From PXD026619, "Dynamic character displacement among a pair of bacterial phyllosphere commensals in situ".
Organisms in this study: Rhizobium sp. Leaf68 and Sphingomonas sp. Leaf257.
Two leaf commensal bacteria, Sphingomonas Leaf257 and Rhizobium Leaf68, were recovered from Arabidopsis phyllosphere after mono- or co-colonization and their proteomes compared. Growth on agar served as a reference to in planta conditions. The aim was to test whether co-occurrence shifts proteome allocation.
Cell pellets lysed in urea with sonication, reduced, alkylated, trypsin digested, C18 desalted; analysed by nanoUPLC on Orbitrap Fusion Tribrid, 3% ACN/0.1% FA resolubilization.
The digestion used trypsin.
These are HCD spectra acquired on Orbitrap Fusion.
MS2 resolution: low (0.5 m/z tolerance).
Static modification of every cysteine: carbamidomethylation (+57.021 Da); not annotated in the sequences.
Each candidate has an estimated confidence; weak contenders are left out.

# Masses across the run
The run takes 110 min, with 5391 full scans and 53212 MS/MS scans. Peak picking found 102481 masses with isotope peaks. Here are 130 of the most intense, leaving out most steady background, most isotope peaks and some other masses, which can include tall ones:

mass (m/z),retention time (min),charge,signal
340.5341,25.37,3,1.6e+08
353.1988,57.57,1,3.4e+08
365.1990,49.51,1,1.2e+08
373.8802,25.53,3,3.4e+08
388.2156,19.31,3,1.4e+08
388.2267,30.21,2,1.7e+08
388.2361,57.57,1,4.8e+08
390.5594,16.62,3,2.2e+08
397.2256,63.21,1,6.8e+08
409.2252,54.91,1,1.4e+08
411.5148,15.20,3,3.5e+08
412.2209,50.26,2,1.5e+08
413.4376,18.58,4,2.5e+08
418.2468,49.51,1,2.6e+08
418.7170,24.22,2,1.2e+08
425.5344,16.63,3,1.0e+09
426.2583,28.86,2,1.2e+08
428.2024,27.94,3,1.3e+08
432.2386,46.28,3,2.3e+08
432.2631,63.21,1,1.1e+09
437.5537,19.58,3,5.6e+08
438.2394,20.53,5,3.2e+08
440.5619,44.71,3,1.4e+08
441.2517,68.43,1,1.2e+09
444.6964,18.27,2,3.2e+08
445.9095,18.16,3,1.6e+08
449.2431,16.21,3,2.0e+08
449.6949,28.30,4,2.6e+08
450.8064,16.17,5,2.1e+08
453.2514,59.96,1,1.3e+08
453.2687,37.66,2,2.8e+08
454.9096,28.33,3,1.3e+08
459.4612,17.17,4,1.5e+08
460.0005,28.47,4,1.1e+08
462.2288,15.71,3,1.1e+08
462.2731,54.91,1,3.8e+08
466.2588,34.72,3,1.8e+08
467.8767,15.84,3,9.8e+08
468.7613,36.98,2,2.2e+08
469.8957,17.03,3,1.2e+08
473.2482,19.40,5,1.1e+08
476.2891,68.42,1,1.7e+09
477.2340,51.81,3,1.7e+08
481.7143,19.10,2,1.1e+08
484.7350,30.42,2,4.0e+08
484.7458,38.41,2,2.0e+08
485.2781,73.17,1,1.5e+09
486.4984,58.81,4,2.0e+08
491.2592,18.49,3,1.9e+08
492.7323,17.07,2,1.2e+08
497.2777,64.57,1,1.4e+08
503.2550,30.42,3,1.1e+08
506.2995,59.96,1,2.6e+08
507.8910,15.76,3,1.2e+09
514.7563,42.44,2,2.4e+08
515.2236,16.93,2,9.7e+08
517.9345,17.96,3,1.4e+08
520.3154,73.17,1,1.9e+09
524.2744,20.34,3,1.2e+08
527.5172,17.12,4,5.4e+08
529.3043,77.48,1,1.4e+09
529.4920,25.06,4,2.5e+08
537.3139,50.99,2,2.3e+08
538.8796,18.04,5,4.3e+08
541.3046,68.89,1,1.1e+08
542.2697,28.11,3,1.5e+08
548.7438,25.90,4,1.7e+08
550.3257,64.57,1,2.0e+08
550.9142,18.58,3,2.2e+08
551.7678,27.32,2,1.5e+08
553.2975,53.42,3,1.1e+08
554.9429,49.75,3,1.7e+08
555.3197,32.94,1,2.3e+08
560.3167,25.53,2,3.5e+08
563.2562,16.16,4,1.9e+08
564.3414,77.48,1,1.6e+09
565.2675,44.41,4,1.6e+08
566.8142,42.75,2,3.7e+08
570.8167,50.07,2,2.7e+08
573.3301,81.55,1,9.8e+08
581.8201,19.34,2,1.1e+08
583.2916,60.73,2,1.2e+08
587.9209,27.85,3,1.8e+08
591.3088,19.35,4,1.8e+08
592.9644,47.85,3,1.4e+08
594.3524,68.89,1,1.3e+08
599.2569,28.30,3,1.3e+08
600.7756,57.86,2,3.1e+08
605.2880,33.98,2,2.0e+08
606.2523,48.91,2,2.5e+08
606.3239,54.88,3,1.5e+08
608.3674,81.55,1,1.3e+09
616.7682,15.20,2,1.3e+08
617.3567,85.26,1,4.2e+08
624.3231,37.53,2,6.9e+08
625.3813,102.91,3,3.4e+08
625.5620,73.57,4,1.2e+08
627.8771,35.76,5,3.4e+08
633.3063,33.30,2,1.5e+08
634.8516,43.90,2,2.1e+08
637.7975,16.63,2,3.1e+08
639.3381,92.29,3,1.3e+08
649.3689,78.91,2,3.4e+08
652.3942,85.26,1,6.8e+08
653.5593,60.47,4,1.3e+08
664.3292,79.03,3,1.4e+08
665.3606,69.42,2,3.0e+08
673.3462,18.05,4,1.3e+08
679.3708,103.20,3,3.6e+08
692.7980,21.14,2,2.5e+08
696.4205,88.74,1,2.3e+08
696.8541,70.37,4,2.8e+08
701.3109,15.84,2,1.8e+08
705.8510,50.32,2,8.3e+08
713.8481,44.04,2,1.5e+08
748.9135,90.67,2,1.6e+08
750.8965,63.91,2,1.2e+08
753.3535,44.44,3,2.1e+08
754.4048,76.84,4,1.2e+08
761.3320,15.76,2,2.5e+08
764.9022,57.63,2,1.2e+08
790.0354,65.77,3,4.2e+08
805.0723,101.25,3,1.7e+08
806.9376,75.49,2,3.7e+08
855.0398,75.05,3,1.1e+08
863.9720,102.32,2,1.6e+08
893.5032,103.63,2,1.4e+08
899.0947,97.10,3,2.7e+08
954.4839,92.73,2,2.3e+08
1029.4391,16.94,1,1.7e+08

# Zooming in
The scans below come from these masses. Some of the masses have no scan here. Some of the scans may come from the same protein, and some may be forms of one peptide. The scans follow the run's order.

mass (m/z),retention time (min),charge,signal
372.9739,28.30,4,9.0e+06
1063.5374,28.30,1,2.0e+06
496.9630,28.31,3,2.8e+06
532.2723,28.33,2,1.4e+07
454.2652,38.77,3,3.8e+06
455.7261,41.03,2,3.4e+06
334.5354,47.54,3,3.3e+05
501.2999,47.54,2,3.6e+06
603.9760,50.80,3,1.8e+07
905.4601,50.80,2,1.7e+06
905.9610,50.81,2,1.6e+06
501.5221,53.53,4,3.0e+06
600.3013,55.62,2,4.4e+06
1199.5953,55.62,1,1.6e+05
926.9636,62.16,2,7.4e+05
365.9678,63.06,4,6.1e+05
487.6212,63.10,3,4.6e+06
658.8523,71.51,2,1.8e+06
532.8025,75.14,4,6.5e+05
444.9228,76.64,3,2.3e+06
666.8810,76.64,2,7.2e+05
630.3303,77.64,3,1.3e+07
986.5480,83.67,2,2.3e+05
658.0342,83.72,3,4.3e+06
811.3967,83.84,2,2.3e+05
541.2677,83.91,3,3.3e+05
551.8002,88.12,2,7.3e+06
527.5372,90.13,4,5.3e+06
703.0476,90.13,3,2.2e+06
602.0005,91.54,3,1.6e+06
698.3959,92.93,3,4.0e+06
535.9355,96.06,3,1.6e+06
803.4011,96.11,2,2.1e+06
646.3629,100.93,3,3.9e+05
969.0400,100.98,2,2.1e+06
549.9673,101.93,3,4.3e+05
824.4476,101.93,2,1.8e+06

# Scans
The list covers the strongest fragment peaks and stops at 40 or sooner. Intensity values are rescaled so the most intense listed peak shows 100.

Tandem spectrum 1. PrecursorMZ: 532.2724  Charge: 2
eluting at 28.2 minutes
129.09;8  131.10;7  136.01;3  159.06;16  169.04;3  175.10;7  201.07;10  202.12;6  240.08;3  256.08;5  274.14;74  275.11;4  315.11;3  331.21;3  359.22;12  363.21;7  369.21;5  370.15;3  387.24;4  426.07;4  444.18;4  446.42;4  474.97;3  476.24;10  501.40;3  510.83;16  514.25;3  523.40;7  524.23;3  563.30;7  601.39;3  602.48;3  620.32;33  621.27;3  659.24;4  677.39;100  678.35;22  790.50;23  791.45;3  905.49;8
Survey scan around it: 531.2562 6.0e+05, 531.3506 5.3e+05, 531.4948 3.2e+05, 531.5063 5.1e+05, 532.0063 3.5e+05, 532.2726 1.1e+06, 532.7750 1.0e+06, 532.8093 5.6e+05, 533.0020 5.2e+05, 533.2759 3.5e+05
Rank 1: TGDLGGSLSTR - very high, 99%
Ion assignments:
* 131.10 = a2
* 159.06 = b2
* 175.10 = y1
* 256.08 = b3-18
* 274.14 = b3
* 359.22 = a4
* 363.21 = y3
* 369.21 = b4-18
* 387.24 = b4
* 444.18 = b5
* 476.24 = y4
* 523.40 = prec-18^2+
* 563.30 = y5
* 620.32 = y6
* 621.27 = y6 isotope
* 677.39 = y7
* 678.35 = y7 isotope
* 790.50 = y8
* 791.45 = y8 isotope
* 905.49 = y9

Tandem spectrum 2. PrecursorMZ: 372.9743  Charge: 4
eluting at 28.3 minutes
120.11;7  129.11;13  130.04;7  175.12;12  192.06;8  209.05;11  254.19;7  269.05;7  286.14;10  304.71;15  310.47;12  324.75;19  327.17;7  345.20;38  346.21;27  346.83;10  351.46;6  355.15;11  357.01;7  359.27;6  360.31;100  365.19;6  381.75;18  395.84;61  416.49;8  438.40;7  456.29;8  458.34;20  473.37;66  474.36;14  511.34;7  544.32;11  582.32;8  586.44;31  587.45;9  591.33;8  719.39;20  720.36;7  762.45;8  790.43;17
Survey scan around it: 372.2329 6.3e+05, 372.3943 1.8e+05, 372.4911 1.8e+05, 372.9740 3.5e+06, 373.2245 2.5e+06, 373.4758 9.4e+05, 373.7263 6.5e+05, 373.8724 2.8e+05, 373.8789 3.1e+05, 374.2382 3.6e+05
Rank 1: AHRPEQAILGLRK - very high, 98%
Ion assignments:
* 129.11 = y1-18
* 209.05 = b2
* 286.14 = y2-17
* 360.31 = b6^2+
* 365.19 = b3
* 395.84 = b7^2+
* 456.29 = y4-17
* 473.37 = y4
* 474.36 = y4 isotope
* 586.44 = y5
* 587.45 = y5 isotope
* 591.33 = b5
* 719.39 = b6
* 720.36 = b6 isotope
* 790.43 = b7

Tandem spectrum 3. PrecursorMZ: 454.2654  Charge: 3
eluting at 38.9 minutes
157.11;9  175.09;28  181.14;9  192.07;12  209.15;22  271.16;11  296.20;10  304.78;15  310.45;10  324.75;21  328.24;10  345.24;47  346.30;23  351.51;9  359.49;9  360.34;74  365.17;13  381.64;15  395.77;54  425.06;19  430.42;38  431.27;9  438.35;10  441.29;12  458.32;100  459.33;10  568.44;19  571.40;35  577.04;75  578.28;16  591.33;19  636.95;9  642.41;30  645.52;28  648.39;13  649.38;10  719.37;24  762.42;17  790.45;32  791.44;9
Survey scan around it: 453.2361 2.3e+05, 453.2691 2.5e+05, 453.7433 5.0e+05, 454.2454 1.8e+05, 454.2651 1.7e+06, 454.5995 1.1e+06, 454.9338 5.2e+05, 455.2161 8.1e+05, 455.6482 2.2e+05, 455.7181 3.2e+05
Against scan 2, this peptide measures about 128.09 Da lighter. Recurring here: that scan's b2, b3, b5, b6, b6^2+, b7 and b7^2+. Moved by the same mass: scan 2's y4 to 345.24 (y3 here), y5 to 458.32 (y4 here).
Rank 1: AHRPEQAILGLR - very high, 99%
Ion assignments:
* 157.11 = y1-18
* 175.09 = y1
* 181.14 = a2
* 209.15 = b2
* 271.16 = y2-17
* 328.24 = y3-17
* 345.24 = y3
* 360.34 = b6^2+
* 365.17 = b3
* 395.77 = b7^2+
* 441.29 = y4-17 or y8-18^2+
* 458.32 = y4
* 459.33 = y4 isotope
* 571.40 = y5
* 577.04 = y10^2+
* 591.33 = b5
* 642.41 = y6
* 645.52 = y11^2+
* 719.37 = b6
* 790.45 = b7
* 791.44 = b7 isotope

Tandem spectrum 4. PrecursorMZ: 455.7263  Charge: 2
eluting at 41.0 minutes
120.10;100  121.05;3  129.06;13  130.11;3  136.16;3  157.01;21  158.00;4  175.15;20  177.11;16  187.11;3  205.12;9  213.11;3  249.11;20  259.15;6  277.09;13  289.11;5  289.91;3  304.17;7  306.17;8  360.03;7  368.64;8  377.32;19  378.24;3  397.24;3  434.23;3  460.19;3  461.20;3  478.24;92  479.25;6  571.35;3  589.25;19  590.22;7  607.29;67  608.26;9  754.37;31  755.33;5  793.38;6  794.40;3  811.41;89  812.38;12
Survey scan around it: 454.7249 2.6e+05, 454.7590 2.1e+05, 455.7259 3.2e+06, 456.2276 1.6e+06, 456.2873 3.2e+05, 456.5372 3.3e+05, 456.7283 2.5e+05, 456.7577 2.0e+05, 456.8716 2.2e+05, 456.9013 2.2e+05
Rank 1: VGFETAMR - very high, 99%
Ion assignments:
* 120.10 = immonium F
* 129.06 = a2
* 157.01 = b2
* 175.15 = y1
* 289.11 = y2-17
* 304.17 = b3
* 306.17 = y2
* 368.64 = y6-18^2+
* 377.32 = y3
* 378.24 = y3 isotope
* 397.24 = y7-18^2+
* 460.19 = y4-18
* 461.20 = y4-17
* 478.24 = y4
* 479.25 = y4 isotope
* 589.25 = y5-18
* 607.29 = y5
* 608.26 = y5 isotope
* 754.37 = y6
* 755.33 = y6 isotope
* 793.38 = y7-18
* 811.41 = y7
* 812.38 = y7 isotope

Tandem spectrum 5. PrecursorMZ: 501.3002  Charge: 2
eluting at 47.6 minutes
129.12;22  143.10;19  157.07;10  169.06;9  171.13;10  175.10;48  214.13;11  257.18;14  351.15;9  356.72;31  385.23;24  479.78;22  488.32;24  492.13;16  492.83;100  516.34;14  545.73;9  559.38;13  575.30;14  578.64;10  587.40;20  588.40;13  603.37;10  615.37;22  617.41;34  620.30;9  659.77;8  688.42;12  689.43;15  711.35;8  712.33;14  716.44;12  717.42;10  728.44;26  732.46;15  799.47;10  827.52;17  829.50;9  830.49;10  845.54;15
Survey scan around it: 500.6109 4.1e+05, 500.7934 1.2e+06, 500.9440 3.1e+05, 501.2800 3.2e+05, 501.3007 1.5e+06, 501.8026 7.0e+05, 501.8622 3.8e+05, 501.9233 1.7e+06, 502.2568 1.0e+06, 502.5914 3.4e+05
Rank 1: RIDMVIVR - very high, 99%
Ion assignments:
* 129.12 = a1
* 157.07 = y1-18
* 175.10 = y1
* 257.18 = y2-17
* 385.23 = b3
* 488.32 = a4
* 516.34 = b4
* 587.40 = a5
* 615.37 = b5
* 617.41 = y5
* 711.35 = b6-17
* 728.44 = b6
* 732.46 = y6
* 799.47 = a7
* 827.52 = b7
* 845.54 = y7

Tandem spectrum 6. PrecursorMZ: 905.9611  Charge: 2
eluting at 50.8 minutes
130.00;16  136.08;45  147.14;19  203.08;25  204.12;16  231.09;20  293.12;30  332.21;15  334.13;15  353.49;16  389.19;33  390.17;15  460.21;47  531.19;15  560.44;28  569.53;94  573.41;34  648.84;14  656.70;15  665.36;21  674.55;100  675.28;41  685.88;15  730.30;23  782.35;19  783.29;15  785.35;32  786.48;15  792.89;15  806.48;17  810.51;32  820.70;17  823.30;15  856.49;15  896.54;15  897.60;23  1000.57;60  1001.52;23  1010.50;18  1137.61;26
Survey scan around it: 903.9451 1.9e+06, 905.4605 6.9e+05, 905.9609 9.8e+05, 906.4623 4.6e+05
Rank 1: GLYEPIHGSAPDIAGQGK via the M+1 peak - very high, 99%
Ion assignments:
* 136.08 = immonium Y
* 147.14 = y1
* 332.21 = y3
* 334.13 = b3
* 389.19 = y4
* 460.21 = y5
* 560.44 = b5
* 569.53 = y12^2+
* 573.41 = y6
* 674.55 = y14^2+
* 782.35 = a7
* 785.35 = y8
* 786.48 = y8 isotope
* 810.51 = b7
* 820.70 = y16^2+
* 856.49 = y9
* 896.54 = prec-18^2+
* 1000.57 = y11
* 1001.52 = y11 isotope
* 1137.61 = y12

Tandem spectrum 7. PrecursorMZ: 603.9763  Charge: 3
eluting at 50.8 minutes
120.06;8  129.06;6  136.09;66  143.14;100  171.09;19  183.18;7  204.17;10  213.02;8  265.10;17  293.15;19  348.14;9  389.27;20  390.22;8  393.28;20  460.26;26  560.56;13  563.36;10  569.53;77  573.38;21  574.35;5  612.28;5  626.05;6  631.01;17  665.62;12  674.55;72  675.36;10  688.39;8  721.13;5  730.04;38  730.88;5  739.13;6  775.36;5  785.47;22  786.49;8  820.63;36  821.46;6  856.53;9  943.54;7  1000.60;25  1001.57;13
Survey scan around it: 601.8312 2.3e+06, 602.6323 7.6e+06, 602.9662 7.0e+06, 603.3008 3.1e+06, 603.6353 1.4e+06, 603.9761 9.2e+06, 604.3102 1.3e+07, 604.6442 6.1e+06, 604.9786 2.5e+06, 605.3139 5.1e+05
Rank 1: GLYEPIHGSAPDIAGQGK - very high, 99%
Ion assignments:
* 129.06 = y1-18
* 136.09 = immonium Y
* 143.14 = a2
* 171.09 = b2
* 204.17 = y2
* 389.27 = y4
* 393.28 = y8^2+
* 460.26 = y5
* 569.53 = y12^2+
* 573.38 = y6
* 574.35 = y6 isotope
* 626.05 = y13^2+
* 665.62 = y14-18^2+
* 674.55 = y14^2+
* 688.39 = y7
* 730.04 = y15-18^2+
* 739.13 = y15^2+
* 785.47 = y8
* 786.49 = y8 isotope
* 820.63 = y16^2+
* 856.53 = y9
* 943.54 = y10
* 1000.60 = y11
* 1001.57 = y11 isotope

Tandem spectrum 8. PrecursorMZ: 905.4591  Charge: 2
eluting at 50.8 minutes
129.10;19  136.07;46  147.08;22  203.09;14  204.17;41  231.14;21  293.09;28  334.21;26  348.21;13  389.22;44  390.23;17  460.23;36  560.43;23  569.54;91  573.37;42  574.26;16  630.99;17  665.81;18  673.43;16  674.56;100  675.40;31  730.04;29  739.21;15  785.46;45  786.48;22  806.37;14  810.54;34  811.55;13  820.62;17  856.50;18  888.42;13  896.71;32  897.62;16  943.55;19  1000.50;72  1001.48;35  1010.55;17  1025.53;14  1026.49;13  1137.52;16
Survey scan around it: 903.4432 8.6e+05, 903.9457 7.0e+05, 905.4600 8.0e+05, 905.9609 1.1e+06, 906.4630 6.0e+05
The same neutral mass as scan 7, at another charge and at about the same time. Shared peaks include that scan's y6, y8, y9, y10, y11, y12^2+, y14^2+ and y16^2+.
Rank 1: GLYEPIHGSAPDIAGQGK - very high, 99%
Ion assignments:
* 129.10 = y1-18
* 136.07 = immonium Y
* 147.08 = y1
* 204.17 = y2
* 334.21 = b3
* 389.22 = y4
* 460.23 = y5
* 560.43 = b5 or y12-18^2+
* 569.54 = y12^2+
* 573.37 = y6
* 574.26 = y6 isotope
* 673.43 = b6
* 674.56 = y14^2+
* 730.04 = y15-18^2+
* 785.46 = y8
* 786.48 = y8 isotope
* 810.54 = b7
* 811.55 = b7 isotope
* 820.62 = y16^2+
* 856.50 = y9
* 896.71 = prec-18^2+
* 943.55 = y10
* 1000.50 = y11
* 1001.48 = y11 isotope
* 1025.53 = b10
* 1137.52 = y12

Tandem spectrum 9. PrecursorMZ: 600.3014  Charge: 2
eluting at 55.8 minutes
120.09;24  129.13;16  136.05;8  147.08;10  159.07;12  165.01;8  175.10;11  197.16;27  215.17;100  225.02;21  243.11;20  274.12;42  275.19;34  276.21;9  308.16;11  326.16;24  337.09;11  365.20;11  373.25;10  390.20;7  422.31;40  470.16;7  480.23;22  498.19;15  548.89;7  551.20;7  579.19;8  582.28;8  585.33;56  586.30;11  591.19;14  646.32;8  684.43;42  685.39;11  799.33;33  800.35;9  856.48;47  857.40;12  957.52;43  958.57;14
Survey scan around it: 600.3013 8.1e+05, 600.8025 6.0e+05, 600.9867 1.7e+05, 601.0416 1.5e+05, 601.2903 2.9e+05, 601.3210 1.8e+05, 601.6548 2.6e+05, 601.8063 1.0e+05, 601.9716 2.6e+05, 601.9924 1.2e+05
Rank 1: ELTGDVYFGAK - very high, 99%
Ion assignments:
* 120.09 = immonium F
* 129.13 = y1-18
* 136.05 = immonium Y
* 147.08 = y1
* 215.17 = a2
* 225.02 = b2-18
* 243.11 = b2
* 326.16 = b3-18
* 373.25 = a4
* 422.31 = y4
* 470.16 = y9-18^2+
* 498.19 = b5-18
* 585.33 = y5
* 586.30 = y5 isotope
* 591.19 = prec-18^2+
* 684.43 = y6
* 685.39 = y6 isotope
* 799.33 = y7
* 800.35 = y7 isotope
* 856.48 = y8
* 857.40 = y8 isotope
* 957.52 = y9
* 958.57 = y9 isotope

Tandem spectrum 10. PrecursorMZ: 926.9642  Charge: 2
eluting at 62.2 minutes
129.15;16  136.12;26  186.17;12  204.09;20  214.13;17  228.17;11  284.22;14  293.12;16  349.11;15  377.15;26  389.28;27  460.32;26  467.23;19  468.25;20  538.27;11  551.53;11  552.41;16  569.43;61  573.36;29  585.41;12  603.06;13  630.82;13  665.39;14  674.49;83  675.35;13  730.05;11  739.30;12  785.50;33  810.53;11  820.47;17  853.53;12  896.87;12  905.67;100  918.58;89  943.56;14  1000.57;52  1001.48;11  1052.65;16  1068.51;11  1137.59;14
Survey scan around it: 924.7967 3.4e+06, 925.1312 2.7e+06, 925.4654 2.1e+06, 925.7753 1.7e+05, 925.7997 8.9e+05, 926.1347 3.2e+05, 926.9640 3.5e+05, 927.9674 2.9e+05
Relative to scan 7, the neutral mass is about 43.01 Da heavier. Recurring here: that scan's y5, y6, y8, y10, y11, y12^2+, y14^2+ and y16^2+. Moved by the same mass: that scan's b2 to 214.13.
Rank 1: (carb)-GLYEPIHGSAPDIAGQGK - moderate, 75%
Ion assignments:
* 129.15 = y1-18
* 136.12 = immonium Y
* 186.17 = a2 or y2-18
* 204.09 = y2
* 214.13 = b2
* 349.11 = a3
* 377.15 = b3
* 389.28 = y4
* 460.32 = y5
* 569.43 = y12^2+
* 573.36 = y6
* 585.41 = b5-18
* 674.49 = y14^2+
* 730.05 = y15-18^2+
* 785.50 = y8
* 820.47 = y16^2+
* 853.53 = b7
* 943.56 = y10
* 1000.57 = y11
* 1001.48 = y11 isotope
* 1068.51 = b10
* 1137.59 = y12

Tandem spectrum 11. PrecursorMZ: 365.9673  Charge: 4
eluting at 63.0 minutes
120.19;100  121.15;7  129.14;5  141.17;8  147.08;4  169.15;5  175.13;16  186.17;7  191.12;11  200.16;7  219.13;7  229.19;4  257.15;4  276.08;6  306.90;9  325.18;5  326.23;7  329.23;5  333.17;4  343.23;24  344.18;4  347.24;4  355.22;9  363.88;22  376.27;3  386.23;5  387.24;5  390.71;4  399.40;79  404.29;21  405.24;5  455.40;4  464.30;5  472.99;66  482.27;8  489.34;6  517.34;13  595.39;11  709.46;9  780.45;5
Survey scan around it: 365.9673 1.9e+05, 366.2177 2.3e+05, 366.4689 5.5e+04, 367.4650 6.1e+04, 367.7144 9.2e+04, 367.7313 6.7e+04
Rank 1: KAFGLFANLRPAR - very high, 99%
Ion assignments:
* 120.19 = immonium F
* 175.13 = y1
* 200.16 = b2
* 229.19 = y2-17
* 306.90 = y5^2+
* 325.18 = y3-18
* 326.23 = y3-17
* 329.23 = b3-18
* 343.23 = y3
* 347.24 = b3
* 363.88 = y6^2+
* 376.27 = a4
* 386.23 = b4-18
* 399.40 = y7^2+
* 404.29 = b4
* 405.24 = b4 isotope
* 472.99 = y8^2+
* 482.27 = y4-17 or b9^2+
* 489.34 = a5
* 517.34 = b5
* 595.39 = y5-17
* 709.46 = y6-17
* 780.45 = y7-17

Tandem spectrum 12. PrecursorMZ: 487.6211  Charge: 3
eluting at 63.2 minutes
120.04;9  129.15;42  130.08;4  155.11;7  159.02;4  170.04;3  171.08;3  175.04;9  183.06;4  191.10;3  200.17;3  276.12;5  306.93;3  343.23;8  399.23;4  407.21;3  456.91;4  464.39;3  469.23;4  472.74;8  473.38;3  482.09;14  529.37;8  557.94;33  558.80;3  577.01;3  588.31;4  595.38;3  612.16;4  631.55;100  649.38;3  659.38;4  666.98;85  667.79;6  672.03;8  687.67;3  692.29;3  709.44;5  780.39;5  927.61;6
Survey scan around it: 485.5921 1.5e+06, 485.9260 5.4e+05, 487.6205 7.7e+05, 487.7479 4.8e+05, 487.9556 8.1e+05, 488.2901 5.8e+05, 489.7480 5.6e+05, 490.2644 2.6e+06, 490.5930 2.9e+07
Same neutral mass as scan 11, at another charge and at about the same time. The peaks in common include scan 11's b2, y1, y3 and y7^2+.
Rank 1: KAFGLFANLRPAR - very high, 99%
Ion assignments:
* 120.04 = immonium F
* 175.04 = y1
* 183.06 = b2-17
* 200.17 = b2
* 343.23 = y3
* 399.23 = y7^2+
* 529.37 = y9^2+
* 557.94 = y10^2+
* 595.38 = y5-17
* 631.55 = y11^2+
* 666.98 = y12^2+

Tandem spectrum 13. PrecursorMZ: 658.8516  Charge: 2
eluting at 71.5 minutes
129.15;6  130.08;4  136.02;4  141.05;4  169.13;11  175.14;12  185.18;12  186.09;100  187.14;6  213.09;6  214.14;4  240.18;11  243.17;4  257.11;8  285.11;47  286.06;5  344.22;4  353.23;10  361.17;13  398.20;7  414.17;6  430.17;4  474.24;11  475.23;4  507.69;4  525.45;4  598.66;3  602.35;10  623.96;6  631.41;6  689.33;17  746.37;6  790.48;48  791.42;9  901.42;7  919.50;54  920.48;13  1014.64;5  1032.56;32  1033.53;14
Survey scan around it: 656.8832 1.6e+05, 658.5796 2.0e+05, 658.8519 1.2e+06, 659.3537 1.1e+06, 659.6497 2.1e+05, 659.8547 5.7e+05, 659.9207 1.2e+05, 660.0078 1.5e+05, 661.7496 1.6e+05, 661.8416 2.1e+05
Rank 1: ANVLETSQLWR - very high, 99%
Ion assignments:
* 169.13 = b2-17
* 175.14 = y1
* 186.09 = b2
* 257.11 = a3
* 285.11 = b3
* 344.22 = y2-17
* 361.17 = y2
* 398.20 = b4
* 474.24 = y3
* 475.23 = y3 isotope
* 602.35 = y4
* 689.33 = y5
* 790.48 = y6
* 791.42 = y6 isotope
* 901.42 = y7-18
* 919.50 = y7
* 920.48 = y7 isotope
* 1014.64 = y8-18
* 1032.56 = y8
* 1033.53 = y8 isotope

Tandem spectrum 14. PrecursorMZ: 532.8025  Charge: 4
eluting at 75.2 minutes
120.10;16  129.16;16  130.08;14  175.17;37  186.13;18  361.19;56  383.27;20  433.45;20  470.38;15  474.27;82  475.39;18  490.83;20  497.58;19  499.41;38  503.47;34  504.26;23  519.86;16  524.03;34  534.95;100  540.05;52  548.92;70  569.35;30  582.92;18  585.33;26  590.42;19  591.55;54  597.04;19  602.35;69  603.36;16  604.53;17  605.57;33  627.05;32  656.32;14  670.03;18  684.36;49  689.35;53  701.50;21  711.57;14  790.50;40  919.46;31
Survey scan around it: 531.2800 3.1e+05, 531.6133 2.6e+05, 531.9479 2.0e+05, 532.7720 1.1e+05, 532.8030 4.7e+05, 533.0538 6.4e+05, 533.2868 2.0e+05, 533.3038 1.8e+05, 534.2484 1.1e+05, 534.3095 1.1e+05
Compared with scan 13, the neutral mass is about 811.49 Da heavier. The peaks in common include scan 13's y1, y2, y3, y4, y5, y6 and y7.
Rank 1: RLLSVDKANVLETSQLWR - very high, 99%
Ion assignments:
* 129.16 = a1
* 175.17 = y1
* 361.19 = y2
* 383.27 = b3
* 470.38 = b4
* 474.27 = y3
* 475.39 = y3 isotope
* 499.41 = b9^2+
* 540.05 = b10-18^2+
* 548.92 = b10^2+
* 569.35 = b5
* 582.92 = y15^3+
* 585.33 = y4-17
* 602.35 = y4
* 603.36 = y4 isotope
* 605.57 = b11^2+
* 670.03 = b12^2+
* 684.36 = b6
* 689.35 = y5
* 711.57 = b13-18^2+
* 790.50 = y6
* 919.46 = y7

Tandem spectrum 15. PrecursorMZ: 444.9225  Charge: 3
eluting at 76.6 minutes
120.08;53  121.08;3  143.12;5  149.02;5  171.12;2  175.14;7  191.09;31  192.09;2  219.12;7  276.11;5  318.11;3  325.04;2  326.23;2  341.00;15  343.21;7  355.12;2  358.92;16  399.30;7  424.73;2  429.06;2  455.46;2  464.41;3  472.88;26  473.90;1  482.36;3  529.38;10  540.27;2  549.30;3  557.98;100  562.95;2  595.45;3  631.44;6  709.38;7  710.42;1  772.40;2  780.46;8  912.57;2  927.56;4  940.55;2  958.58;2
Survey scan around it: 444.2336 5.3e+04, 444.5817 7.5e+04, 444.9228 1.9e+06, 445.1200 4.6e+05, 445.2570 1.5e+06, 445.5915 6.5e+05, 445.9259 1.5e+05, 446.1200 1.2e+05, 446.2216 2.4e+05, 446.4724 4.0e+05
Against scan 11, this peptide measures about 128.09 Da lighter. The peaks in common include scan 11's y1, y3, y7^2+ and y8^2+. Shifted by that mass: that scan's b3 to 219.12 (b2 here), b4 to 276.11 (b3 here).
Rank 1: AFGLFANLRPAR - very high, 99%
Ion assignments:
* 120.08 = immonium F
* 175.14 = y1
* 191.09 = a2
* 219.12 = b2
* 276.11 = b3
* 343.21 = y3
* 399.30 = y7^2+
* 472.88 = y8^2+
* 482.36 = y4-17
* 529.38 = y9^2+
* 557.98 = y10^2+
* 595.45 = y5-17
* 631.44 = y11^2+
* 709.38 = y6-17
* 710.42 = y6-17 isotope
* 780.46 = y7-17
* 927.56 = y8-17

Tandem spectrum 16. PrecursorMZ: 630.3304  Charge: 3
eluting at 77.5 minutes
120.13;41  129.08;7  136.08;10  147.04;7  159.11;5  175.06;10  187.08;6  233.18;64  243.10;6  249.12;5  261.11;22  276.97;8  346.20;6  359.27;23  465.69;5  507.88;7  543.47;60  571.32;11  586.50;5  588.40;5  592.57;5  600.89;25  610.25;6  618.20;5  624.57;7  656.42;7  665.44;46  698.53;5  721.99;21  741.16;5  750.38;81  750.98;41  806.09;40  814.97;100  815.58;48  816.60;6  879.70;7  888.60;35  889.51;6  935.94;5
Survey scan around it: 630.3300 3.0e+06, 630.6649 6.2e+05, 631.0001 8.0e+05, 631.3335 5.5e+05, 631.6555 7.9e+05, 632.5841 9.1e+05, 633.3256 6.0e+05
Rank 1: LFEGLEDASSLRPDIAR - very high, 99%
Ion assignments:
* 120.13 = immonium F
* 175.06 = y1
* 233.18 = a2
* 243.10 = b2-18
* 261.11 = b2
* 359.27 = y3
* 507.88 = y9^2+
* 543.47 = y10^2+
* 571.32 = y5
* 600.89 = y11^2+
* 624.57 = prec-18^3+
* 656.42 = y12-18^2+
* 665.44 = y12^2+
* 721.99 = y13^2+
* 750.38 = y14^2+
* 806.09 = y15-18^2+
* 814.97 = y15^2+
* 888.60 = y16^2+

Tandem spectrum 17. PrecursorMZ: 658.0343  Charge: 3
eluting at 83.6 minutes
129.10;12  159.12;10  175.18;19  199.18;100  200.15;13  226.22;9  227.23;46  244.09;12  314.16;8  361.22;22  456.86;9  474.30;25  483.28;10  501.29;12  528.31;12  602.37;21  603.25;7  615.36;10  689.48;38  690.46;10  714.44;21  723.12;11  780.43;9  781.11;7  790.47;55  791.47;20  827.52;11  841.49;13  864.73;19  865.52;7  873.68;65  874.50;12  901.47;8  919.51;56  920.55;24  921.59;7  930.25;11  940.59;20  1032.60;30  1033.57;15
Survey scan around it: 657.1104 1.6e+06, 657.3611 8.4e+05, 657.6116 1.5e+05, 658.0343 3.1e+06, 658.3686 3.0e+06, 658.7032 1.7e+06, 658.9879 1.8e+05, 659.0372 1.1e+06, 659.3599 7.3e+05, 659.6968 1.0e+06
Relative to scan 14, this peptide measures about 156.10 Da lighter. The peaks in common include scan 14's y1, y2, y3, y4, y5, y6 and y7. Moved by the same mass: scan 14's b3 to 227.23 (b2 here), b4 to 314.16 (b3 here), b6 to 528.31 (b5 here).
Rank 1: LLSVDKANVLETSQLWR - very high, 99%
Ion assignments:
* 159.12 = immonium W
* 175.18 = y1
* 199.18 = a2
* 227.23 = b2
* 314.16 = b3
* 361.22 = y2
* 474.30 = y3
* 528.31 = b5
* 602.37 = y4
* 603.25 = y4 isotope
* 689.48 = y5
* 690.46 = y5 isotope
* 723.12 = y12^2+
* 780.43 = y13^2+
* 790.47 = y6
* 791.47 = y6 isotope
* 841.49 = b8
* 864.73 = y15-18^2+
* 873.68 = y15^2+
* 901.47 = y7-18
* 919.51 = y7
* 920.55 = y7 isotope
* 930.25 = y16^2+
* 940.59 = b9
* 1032.60 = y8
* 1033.57 = y8 isotope

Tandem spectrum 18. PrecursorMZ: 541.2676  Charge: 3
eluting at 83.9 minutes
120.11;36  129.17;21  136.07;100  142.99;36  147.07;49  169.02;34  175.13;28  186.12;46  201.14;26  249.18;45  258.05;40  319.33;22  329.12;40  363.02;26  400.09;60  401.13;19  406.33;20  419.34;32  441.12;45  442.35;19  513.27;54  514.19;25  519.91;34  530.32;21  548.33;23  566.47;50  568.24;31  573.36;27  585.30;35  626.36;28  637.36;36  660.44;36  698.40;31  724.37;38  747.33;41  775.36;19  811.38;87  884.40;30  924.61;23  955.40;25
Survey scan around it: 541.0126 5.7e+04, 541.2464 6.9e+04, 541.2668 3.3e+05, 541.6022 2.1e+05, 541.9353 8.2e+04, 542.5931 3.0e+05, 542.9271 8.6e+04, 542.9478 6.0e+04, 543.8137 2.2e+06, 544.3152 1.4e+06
Rank 1: ANPCAAILSSAM(ox)MLR - high, 85% / ANPCAAILSSAMM(ox)LR - very low, 10%
Positional isomers that this scan does not fully resolve.
Ion assignments (best match):
* 175.13 = y1
* 186.12 = b2
* 319.33 = y5^2+
* 363.02 = y6^2+
* 406.33 = y7^2+ or b8^2+
* 419.34 = y3
* 548.33 = y4-18
* 566.47 = y4
* 568.24 = b6-17
* 585.30 = b6
* 637.36 = y5
* 698.40 = b7
* 724.37 = y6
* 811.38 = y7
* 924.61 = y8

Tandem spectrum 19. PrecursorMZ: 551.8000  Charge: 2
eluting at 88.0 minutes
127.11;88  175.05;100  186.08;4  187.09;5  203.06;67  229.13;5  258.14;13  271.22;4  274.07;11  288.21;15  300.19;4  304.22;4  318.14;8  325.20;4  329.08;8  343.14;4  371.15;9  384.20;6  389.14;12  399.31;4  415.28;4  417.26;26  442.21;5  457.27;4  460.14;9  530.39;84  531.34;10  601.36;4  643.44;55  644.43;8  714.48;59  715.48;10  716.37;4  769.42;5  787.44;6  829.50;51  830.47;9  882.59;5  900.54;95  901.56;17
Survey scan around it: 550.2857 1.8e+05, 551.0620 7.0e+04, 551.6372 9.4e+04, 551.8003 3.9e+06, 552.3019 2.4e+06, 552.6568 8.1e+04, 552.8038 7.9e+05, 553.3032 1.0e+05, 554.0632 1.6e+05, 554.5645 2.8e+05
Rank 1: AMADAILERL - very high, 99%
Ion assignments:
* 175.05 = a2
* 186.08 = b2-17
* 203.06 = b2
* 271.22 = y2-17
* 274.07 = b3
* 288.21 = y2
* 371.15 = b4-18
* 389.14 = b4
* 399.31 = y3-18
* 415.28 = y7^2+
* 417.26 = y3
* 442.21 = b5-18
* 460.14 = b5
* 530.39 = y4
* 531.34 = y4 isotope
* 643.44 = y5
* 644.43 = y5 isotope
* 714.48 = y6
* 715.48 = y6 isotope
* 787.44 = a8
* 829.50 = y7
* 830.47 = y7 isotope
* 882.59 = y8-18
* 900.54 = y8
* 901.56 = y8 isotope

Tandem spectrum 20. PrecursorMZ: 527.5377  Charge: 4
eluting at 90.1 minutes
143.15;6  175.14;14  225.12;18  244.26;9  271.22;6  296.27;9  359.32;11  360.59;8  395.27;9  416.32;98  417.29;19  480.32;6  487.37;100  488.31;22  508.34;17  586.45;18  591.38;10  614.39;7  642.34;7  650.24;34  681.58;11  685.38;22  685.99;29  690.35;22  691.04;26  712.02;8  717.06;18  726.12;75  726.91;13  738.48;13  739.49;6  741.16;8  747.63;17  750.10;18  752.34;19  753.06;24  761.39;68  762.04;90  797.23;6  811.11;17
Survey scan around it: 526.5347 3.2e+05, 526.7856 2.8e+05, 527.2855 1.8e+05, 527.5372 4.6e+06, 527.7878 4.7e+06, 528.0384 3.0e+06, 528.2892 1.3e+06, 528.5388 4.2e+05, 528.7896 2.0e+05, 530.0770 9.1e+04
Rank 1: HSLGLTEAADRIDAAVAGAIR - very high, 99%
Ion assignments:
* 175.14 = y1
* 225.12 = b2
* 244.26 = y5^2+
* 271.22 = y2-17
* 359.32 = y3
* 395.27 = b4
* 416.32 = y4
* 417.29 = y4 isotope
* 480.32 = a5
* 487.37 = y5
* 488.31 = y5 isotope
* 508.34 = b5
* 586.45 = y6
* 591.38 = b6-18
* 614.39 = y12^2+
* 650.24 = y13^2+
* 681.58 = b13-18^2+
* 685.38 = y14^2+
* 690.35 = b13^2+
* 717.06 = b14-18^2+
* 726.12 = b14^2+
* 738.48 = b7
* 739.49 = b7 isotope
* 741.16 = y15-18^2+
* 750.10 = y15^2+
* 761.39 = b15^2+
* 811.11 = b16^2+

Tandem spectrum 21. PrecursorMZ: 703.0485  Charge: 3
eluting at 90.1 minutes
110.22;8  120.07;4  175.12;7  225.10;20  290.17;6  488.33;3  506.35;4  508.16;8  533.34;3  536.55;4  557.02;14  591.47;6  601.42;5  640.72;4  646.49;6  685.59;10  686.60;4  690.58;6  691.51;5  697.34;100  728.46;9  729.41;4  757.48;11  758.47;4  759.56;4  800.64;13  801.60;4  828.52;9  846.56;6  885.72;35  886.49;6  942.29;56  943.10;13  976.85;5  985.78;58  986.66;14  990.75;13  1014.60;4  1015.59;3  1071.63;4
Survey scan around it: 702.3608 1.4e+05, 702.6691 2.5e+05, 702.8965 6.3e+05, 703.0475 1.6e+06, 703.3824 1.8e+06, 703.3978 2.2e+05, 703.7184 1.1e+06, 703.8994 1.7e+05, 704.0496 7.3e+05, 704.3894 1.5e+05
Same neutral mass as scan 20, in a different charge state and at about the same time. Recurring here: scan 20's b2, b13^2+, y1 and y14^2+.
Rank 1: HSLGLTEAADRIDAAVAGAIR - high, 90%
Ion assignments:
* 175.12 = y1
* 225.10 = b2
* 508.16 = b5 or b15^3+
* 557.02 = y11^2+
* 591.47 = b6-18
* 685.59 = y14^2+
* 690.58 = b13^2+
* 697.34 = prec-18^3+
* 728.46 = y8
* 729.41 = y8 isotope
* 800.64 = y16^2+
* 846.56 = b17^2+
* 885.72 = y18^2+
* 942.29 = y19^2+
* 985.78 = y20^2+

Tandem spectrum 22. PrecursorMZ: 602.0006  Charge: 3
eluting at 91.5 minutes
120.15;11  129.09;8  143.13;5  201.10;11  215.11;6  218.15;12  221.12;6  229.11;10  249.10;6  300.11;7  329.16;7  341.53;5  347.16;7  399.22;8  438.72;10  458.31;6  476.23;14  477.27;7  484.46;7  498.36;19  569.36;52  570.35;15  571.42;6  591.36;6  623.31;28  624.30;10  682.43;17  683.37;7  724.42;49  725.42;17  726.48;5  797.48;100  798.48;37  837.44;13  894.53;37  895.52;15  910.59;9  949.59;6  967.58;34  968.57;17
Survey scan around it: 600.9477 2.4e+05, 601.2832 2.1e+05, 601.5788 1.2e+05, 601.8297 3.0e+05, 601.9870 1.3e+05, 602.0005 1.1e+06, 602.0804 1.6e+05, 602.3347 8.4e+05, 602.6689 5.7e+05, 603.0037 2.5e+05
Rank 1: RVLEALDLGLTFEEAK - very high, 99%
Ion assignments:
* 120.15 = immonium F
* 201.10 = y2-17
* 218.15 = y2
* 329.16 = y3-18
* 347.16 = y3
* 399.22 = b7^2+
* 438.72 = y8-18^2+
* 458.31 = y4-18
* 476.23 = y4
* 484.46 = b9^2+
* 498.36 = b4
* 569.36 = b5
* 570.35 = b5 isotope
* 591.36 = b11^2+
* 623.31 = y5
* 624.30 = y5 isotope
* 682.43 = b6
* 683.37 = b6 isotope
* 724.42 = y6
* 725.42 = y6 isotope
* 797.48 = b7
* 798.48 = b7 isotope
* 837.44 = y7
* 894.53 = y8
* 895.52 = y8 isotope
* 910.59 = b8
* 949.59 = b9-18
* 967.58 = b9
* 968.57 = b9 isotope

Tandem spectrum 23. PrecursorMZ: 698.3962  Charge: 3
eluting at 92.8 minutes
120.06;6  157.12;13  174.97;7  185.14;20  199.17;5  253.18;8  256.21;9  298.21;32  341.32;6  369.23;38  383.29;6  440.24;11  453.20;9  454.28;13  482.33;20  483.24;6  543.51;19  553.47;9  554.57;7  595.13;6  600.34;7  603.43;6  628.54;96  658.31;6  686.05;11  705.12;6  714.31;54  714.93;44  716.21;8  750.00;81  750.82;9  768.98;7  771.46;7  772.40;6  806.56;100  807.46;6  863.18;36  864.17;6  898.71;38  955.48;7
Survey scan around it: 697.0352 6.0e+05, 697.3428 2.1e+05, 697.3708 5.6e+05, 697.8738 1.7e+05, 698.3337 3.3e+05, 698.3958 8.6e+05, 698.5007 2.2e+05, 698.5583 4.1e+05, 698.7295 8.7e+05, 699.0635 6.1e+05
Rank 1: ALIAILAGDGIGPEVTAEARR - very high, 99%
Ion assignments:
* 157.12 = a2 or y1-18
* 174.97 = y1
* 185.14 = b2
* 298.21 = b3
* 341.32 = a4
* 369.23 = b4
* 454.28 = a5
* 482.33 = b5
* 483.24 = b5 isotope
* 543.51 = y10^2+
* 628.54 = y12^2+
* 686.05 = y13^2+
* 714.31 = y14^2+
* 750.00 = y15^2+
* 806.56 = y16^2+
* 863.18 = y17^2+
* 898.71 = y18^2+

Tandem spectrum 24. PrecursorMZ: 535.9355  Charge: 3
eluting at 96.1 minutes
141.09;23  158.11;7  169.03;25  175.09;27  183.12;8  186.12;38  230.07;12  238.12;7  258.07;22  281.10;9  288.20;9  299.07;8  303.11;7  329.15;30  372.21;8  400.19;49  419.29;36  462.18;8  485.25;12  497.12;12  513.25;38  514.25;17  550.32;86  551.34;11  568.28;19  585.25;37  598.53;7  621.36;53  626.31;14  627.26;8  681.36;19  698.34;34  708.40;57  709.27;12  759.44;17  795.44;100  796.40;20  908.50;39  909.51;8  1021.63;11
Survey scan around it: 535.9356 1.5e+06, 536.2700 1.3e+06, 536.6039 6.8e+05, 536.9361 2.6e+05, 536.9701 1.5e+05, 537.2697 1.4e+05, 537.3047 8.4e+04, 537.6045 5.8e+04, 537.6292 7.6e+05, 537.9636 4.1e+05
Relative to scan 18, this peptide measures about 16.00 Da lighter. The peaks in common include that scan's b2, b6, b7, y1 and y3. Shifted by that mass: scan 18's y4 to 550.32, y5 to 621.36, y6 to 708.40, y7 to 795.44, y8 to 908.50.
Rank 1: ANPCAAILSSAMMLR - very high, 99%
Ion assignments:
* 169.03 = b2-17
* 175.09 = y1
* 186.12 = b2
* 288.20 = y2
* 419.29 = y3
* 497.12 = b5-17
* 550.32 = y4
* 551.34 = y4 isotope
* 568.28 = b6-17
* 585.25 = b6
* 621.36 = y5
* 681.36 = b7-17
* 698.34 = b7
* 708.40 = y6
* 709.27 = y6 isotope
* 795.44 = y7
* 796.40 = y7 isotope
* 908.50 = y8
* 909.51 = y8 isotope
* 1021.63 = y9

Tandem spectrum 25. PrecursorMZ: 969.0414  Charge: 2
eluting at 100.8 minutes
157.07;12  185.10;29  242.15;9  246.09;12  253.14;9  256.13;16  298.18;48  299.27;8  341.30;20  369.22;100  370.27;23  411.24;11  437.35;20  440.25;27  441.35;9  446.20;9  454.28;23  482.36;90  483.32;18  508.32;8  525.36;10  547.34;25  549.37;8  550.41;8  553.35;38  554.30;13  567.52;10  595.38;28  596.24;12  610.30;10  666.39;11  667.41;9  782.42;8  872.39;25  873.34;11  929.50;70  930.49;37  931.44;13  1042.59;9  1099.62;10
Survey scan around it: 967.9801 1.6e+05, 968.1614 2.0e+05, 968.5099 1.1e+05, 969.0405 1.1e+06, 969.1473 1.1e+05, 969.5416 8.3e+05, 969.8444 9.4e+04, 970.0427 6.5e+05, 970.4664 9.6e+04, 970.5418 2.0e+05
Relative to scan 23, the neutral mass is about 156.10 Da lighter. The peaks in common include that scan's b2, b3, b4 and b5. Moved by the same mass, divided by the ion's charge: that scan's y12^2+ to 550.41 (y11^2+ here).
Rank 1: ALIAILAGDGIGPEVTAEAR - very high, 99%
Ion assignments:
* 157.07 = a2 or y1-18
* 185.10 = b2
* 246.09 = y2
* 298.18 = b3
* 341.30 = a4
* 369.22 = b4
* 370.27 = b4 isotope
* 446.20 = y4
* 454.28 = a5
* 482.36 = b5
* 483.32 = b5 isotope
* 547.34 = y5
* 550.41 = y11^2+
* 595.38 = b6
* 596.24 = b6 isotope
* 666.39 = b7
* 872.39 = y8
* 873.34 = y8 isotope
* 929.50 = y9
* 930.49 = y9 isotope
* 1042.59 = y10
* 1099.62 = y11

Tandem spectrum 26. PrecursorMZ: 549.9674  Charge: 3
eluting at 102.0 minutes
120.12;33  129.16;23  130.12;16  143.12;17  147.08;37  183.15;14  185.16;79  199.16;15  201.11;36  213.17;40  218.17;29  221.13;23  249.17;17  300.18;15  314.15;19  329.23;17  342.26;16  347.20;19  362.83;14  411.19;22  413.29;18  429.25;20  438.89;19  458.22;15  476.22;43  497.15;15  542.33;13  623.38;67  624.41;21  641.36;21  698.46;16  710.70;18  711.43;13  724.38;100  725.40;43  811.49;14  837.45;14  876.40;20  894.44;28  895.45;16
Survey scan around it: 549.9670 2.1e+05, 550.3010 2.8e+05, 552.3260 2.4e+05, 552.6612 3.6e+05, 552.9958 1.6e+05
Relative to scan 22, this peptide measures about 156.10 Da lighter. The peaks in common include scan 22's y2, y3, y4, y5, y6, y7 and y8. Shifted by that mass: scan 22's b4 to 342.26 (b3 here), b5 to 413.29 (b4 here), b7 to 641.36 (b6 here), b9 to 811.49 (b8 here).
Rank 1: VLEALDLGLTFEEAK - very high, 99%
Ion assignments:
* 120.12 = immonium F
* 129.16 = y1-18
* 147.08 = y1
* 185.16 = a2
* 201.11 = y2-17
* 213.17 = b2
* 218.17 = y2
* 314.15 = a3
* 329.23 = y3-18
* 342.26 = b3
* 347.20 = y3
* 362.83 = y6^2+
* 413.29 = b4
* 438.89 = y8-18^2+
* 458.22 = y4-18
* 476.22 = y4
* 623.38 = y5
* 624.41 = y5 isotope
* 641.36 = b6
* 724.38 = y6
* 725.40 = y6 isotope
* 811.49 = b8
* 837.45 = y7
* 894.44 = y8
* 895.45 = y8 isotope

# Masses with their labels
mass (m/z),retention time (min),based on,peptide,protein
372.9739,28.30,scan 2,AHRPEQAILGLRK,leuB
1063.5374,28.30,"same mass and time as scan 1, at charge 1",TGDLGGSLSTR,leuB
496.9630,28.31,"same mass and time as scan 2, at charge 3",AHRPEQAILGLRK,leuB
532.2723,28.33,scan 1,TGDLGGSLSTR,leuB
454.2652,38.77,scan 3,AHRPEQAILGLR,leuB
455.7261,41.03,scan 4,VGFETAMR,leuB
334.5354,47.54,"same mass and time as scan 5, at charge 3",RIDMVIVR,leuB
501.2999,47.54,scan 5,RIDMVIVR,leuB
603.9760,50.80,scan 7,GLYEPIHGSAPDIAGQGK,leuB
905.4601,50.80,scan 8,GLYEPIHGSAPDIAGQGK,leuB
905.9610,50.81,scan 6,GLYEPIHGSAPDIAGQGK via the M+1 peak,leuB
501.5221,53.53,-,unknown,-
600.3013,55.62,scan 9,ELTGDVYFGAK,leuB
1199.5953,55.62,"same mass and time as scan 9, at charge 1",ELTGDVYFGAK,leuB
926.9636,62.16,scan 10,(carb)-GLYEPIHGSAPDIAGQGK (uncertain),"leuB, if the peptide is right"
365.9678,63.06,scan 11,KAFGLFANLRPAR,leuB
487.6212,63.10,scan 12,KAFGLFANLRPAR,leuB
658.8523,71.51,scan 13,ANVLETSQLWR,leuB
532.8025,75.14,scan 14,RLLSVDKANVLETSQLWR,leuB
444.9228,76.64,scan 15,AFGLFANLRPAR,leuB
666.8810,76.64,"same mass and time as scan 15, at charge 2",AFGLFANLRPAR,leuB
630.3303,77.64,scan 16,LFEGLEDASSLRPDIAR,leuB
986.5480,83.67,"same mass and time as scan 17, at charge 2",LLSVDKANVLETSQLWR,leuB
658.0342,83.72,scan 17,LLSVDKANVLETSQLWR,leuB
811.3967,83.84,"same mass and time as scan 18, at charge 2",ANPCAAILSSAM(ox)MLR (site uncertain),leuB
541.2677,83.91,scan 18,ANPCAAILSSAM(ox)MLR (site uncertain),leuB
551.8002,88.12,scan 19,AMADAILERL,leuB
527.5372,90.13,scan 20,HSLGLTEAADRIDAAVAGAIR,a variant or close relative of leuB
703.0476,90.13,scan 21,HSLGLTEAADRIDAAVAGAIR,a variant or close relative of leuB
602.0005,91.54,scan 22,RVLEALDLGLTFEEAK,leuB
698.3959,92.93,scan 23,ALIAILAGDGIGPEVTAEARR,leuB
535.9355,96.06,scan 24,ANPCAAILSSAMMLR,leuB
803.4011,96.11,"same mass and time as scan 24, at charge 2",ANPCAAILSSAMMLR,leuB
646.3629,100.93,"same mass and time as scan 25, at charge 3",ALIAILAGDGIGPEVTAEAR,leuB
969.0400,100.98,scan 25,ALIAILAGDGIGPEVTAEAR,leuB
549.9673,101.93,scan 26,VLEALDLGLTFEEAK,leuB
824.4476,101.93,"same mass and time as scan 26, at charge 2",VLEALDLGLTFEEAK,leuB

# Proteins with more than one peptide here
- Scans 1, 2, 3, 4, 5, 6, 7, 8, 9, 11, 12, 13, 14, 15, 16, 17, 18, 19, 20, 21, 22, 23, 24, 25 and 26: 20 peptides of 3-isopropylmalate dehydrogenase (leuB, A0A7Y7URZ1, Sphingomonas sanguinis) or of its close relatives. Scan 10 may belong here too.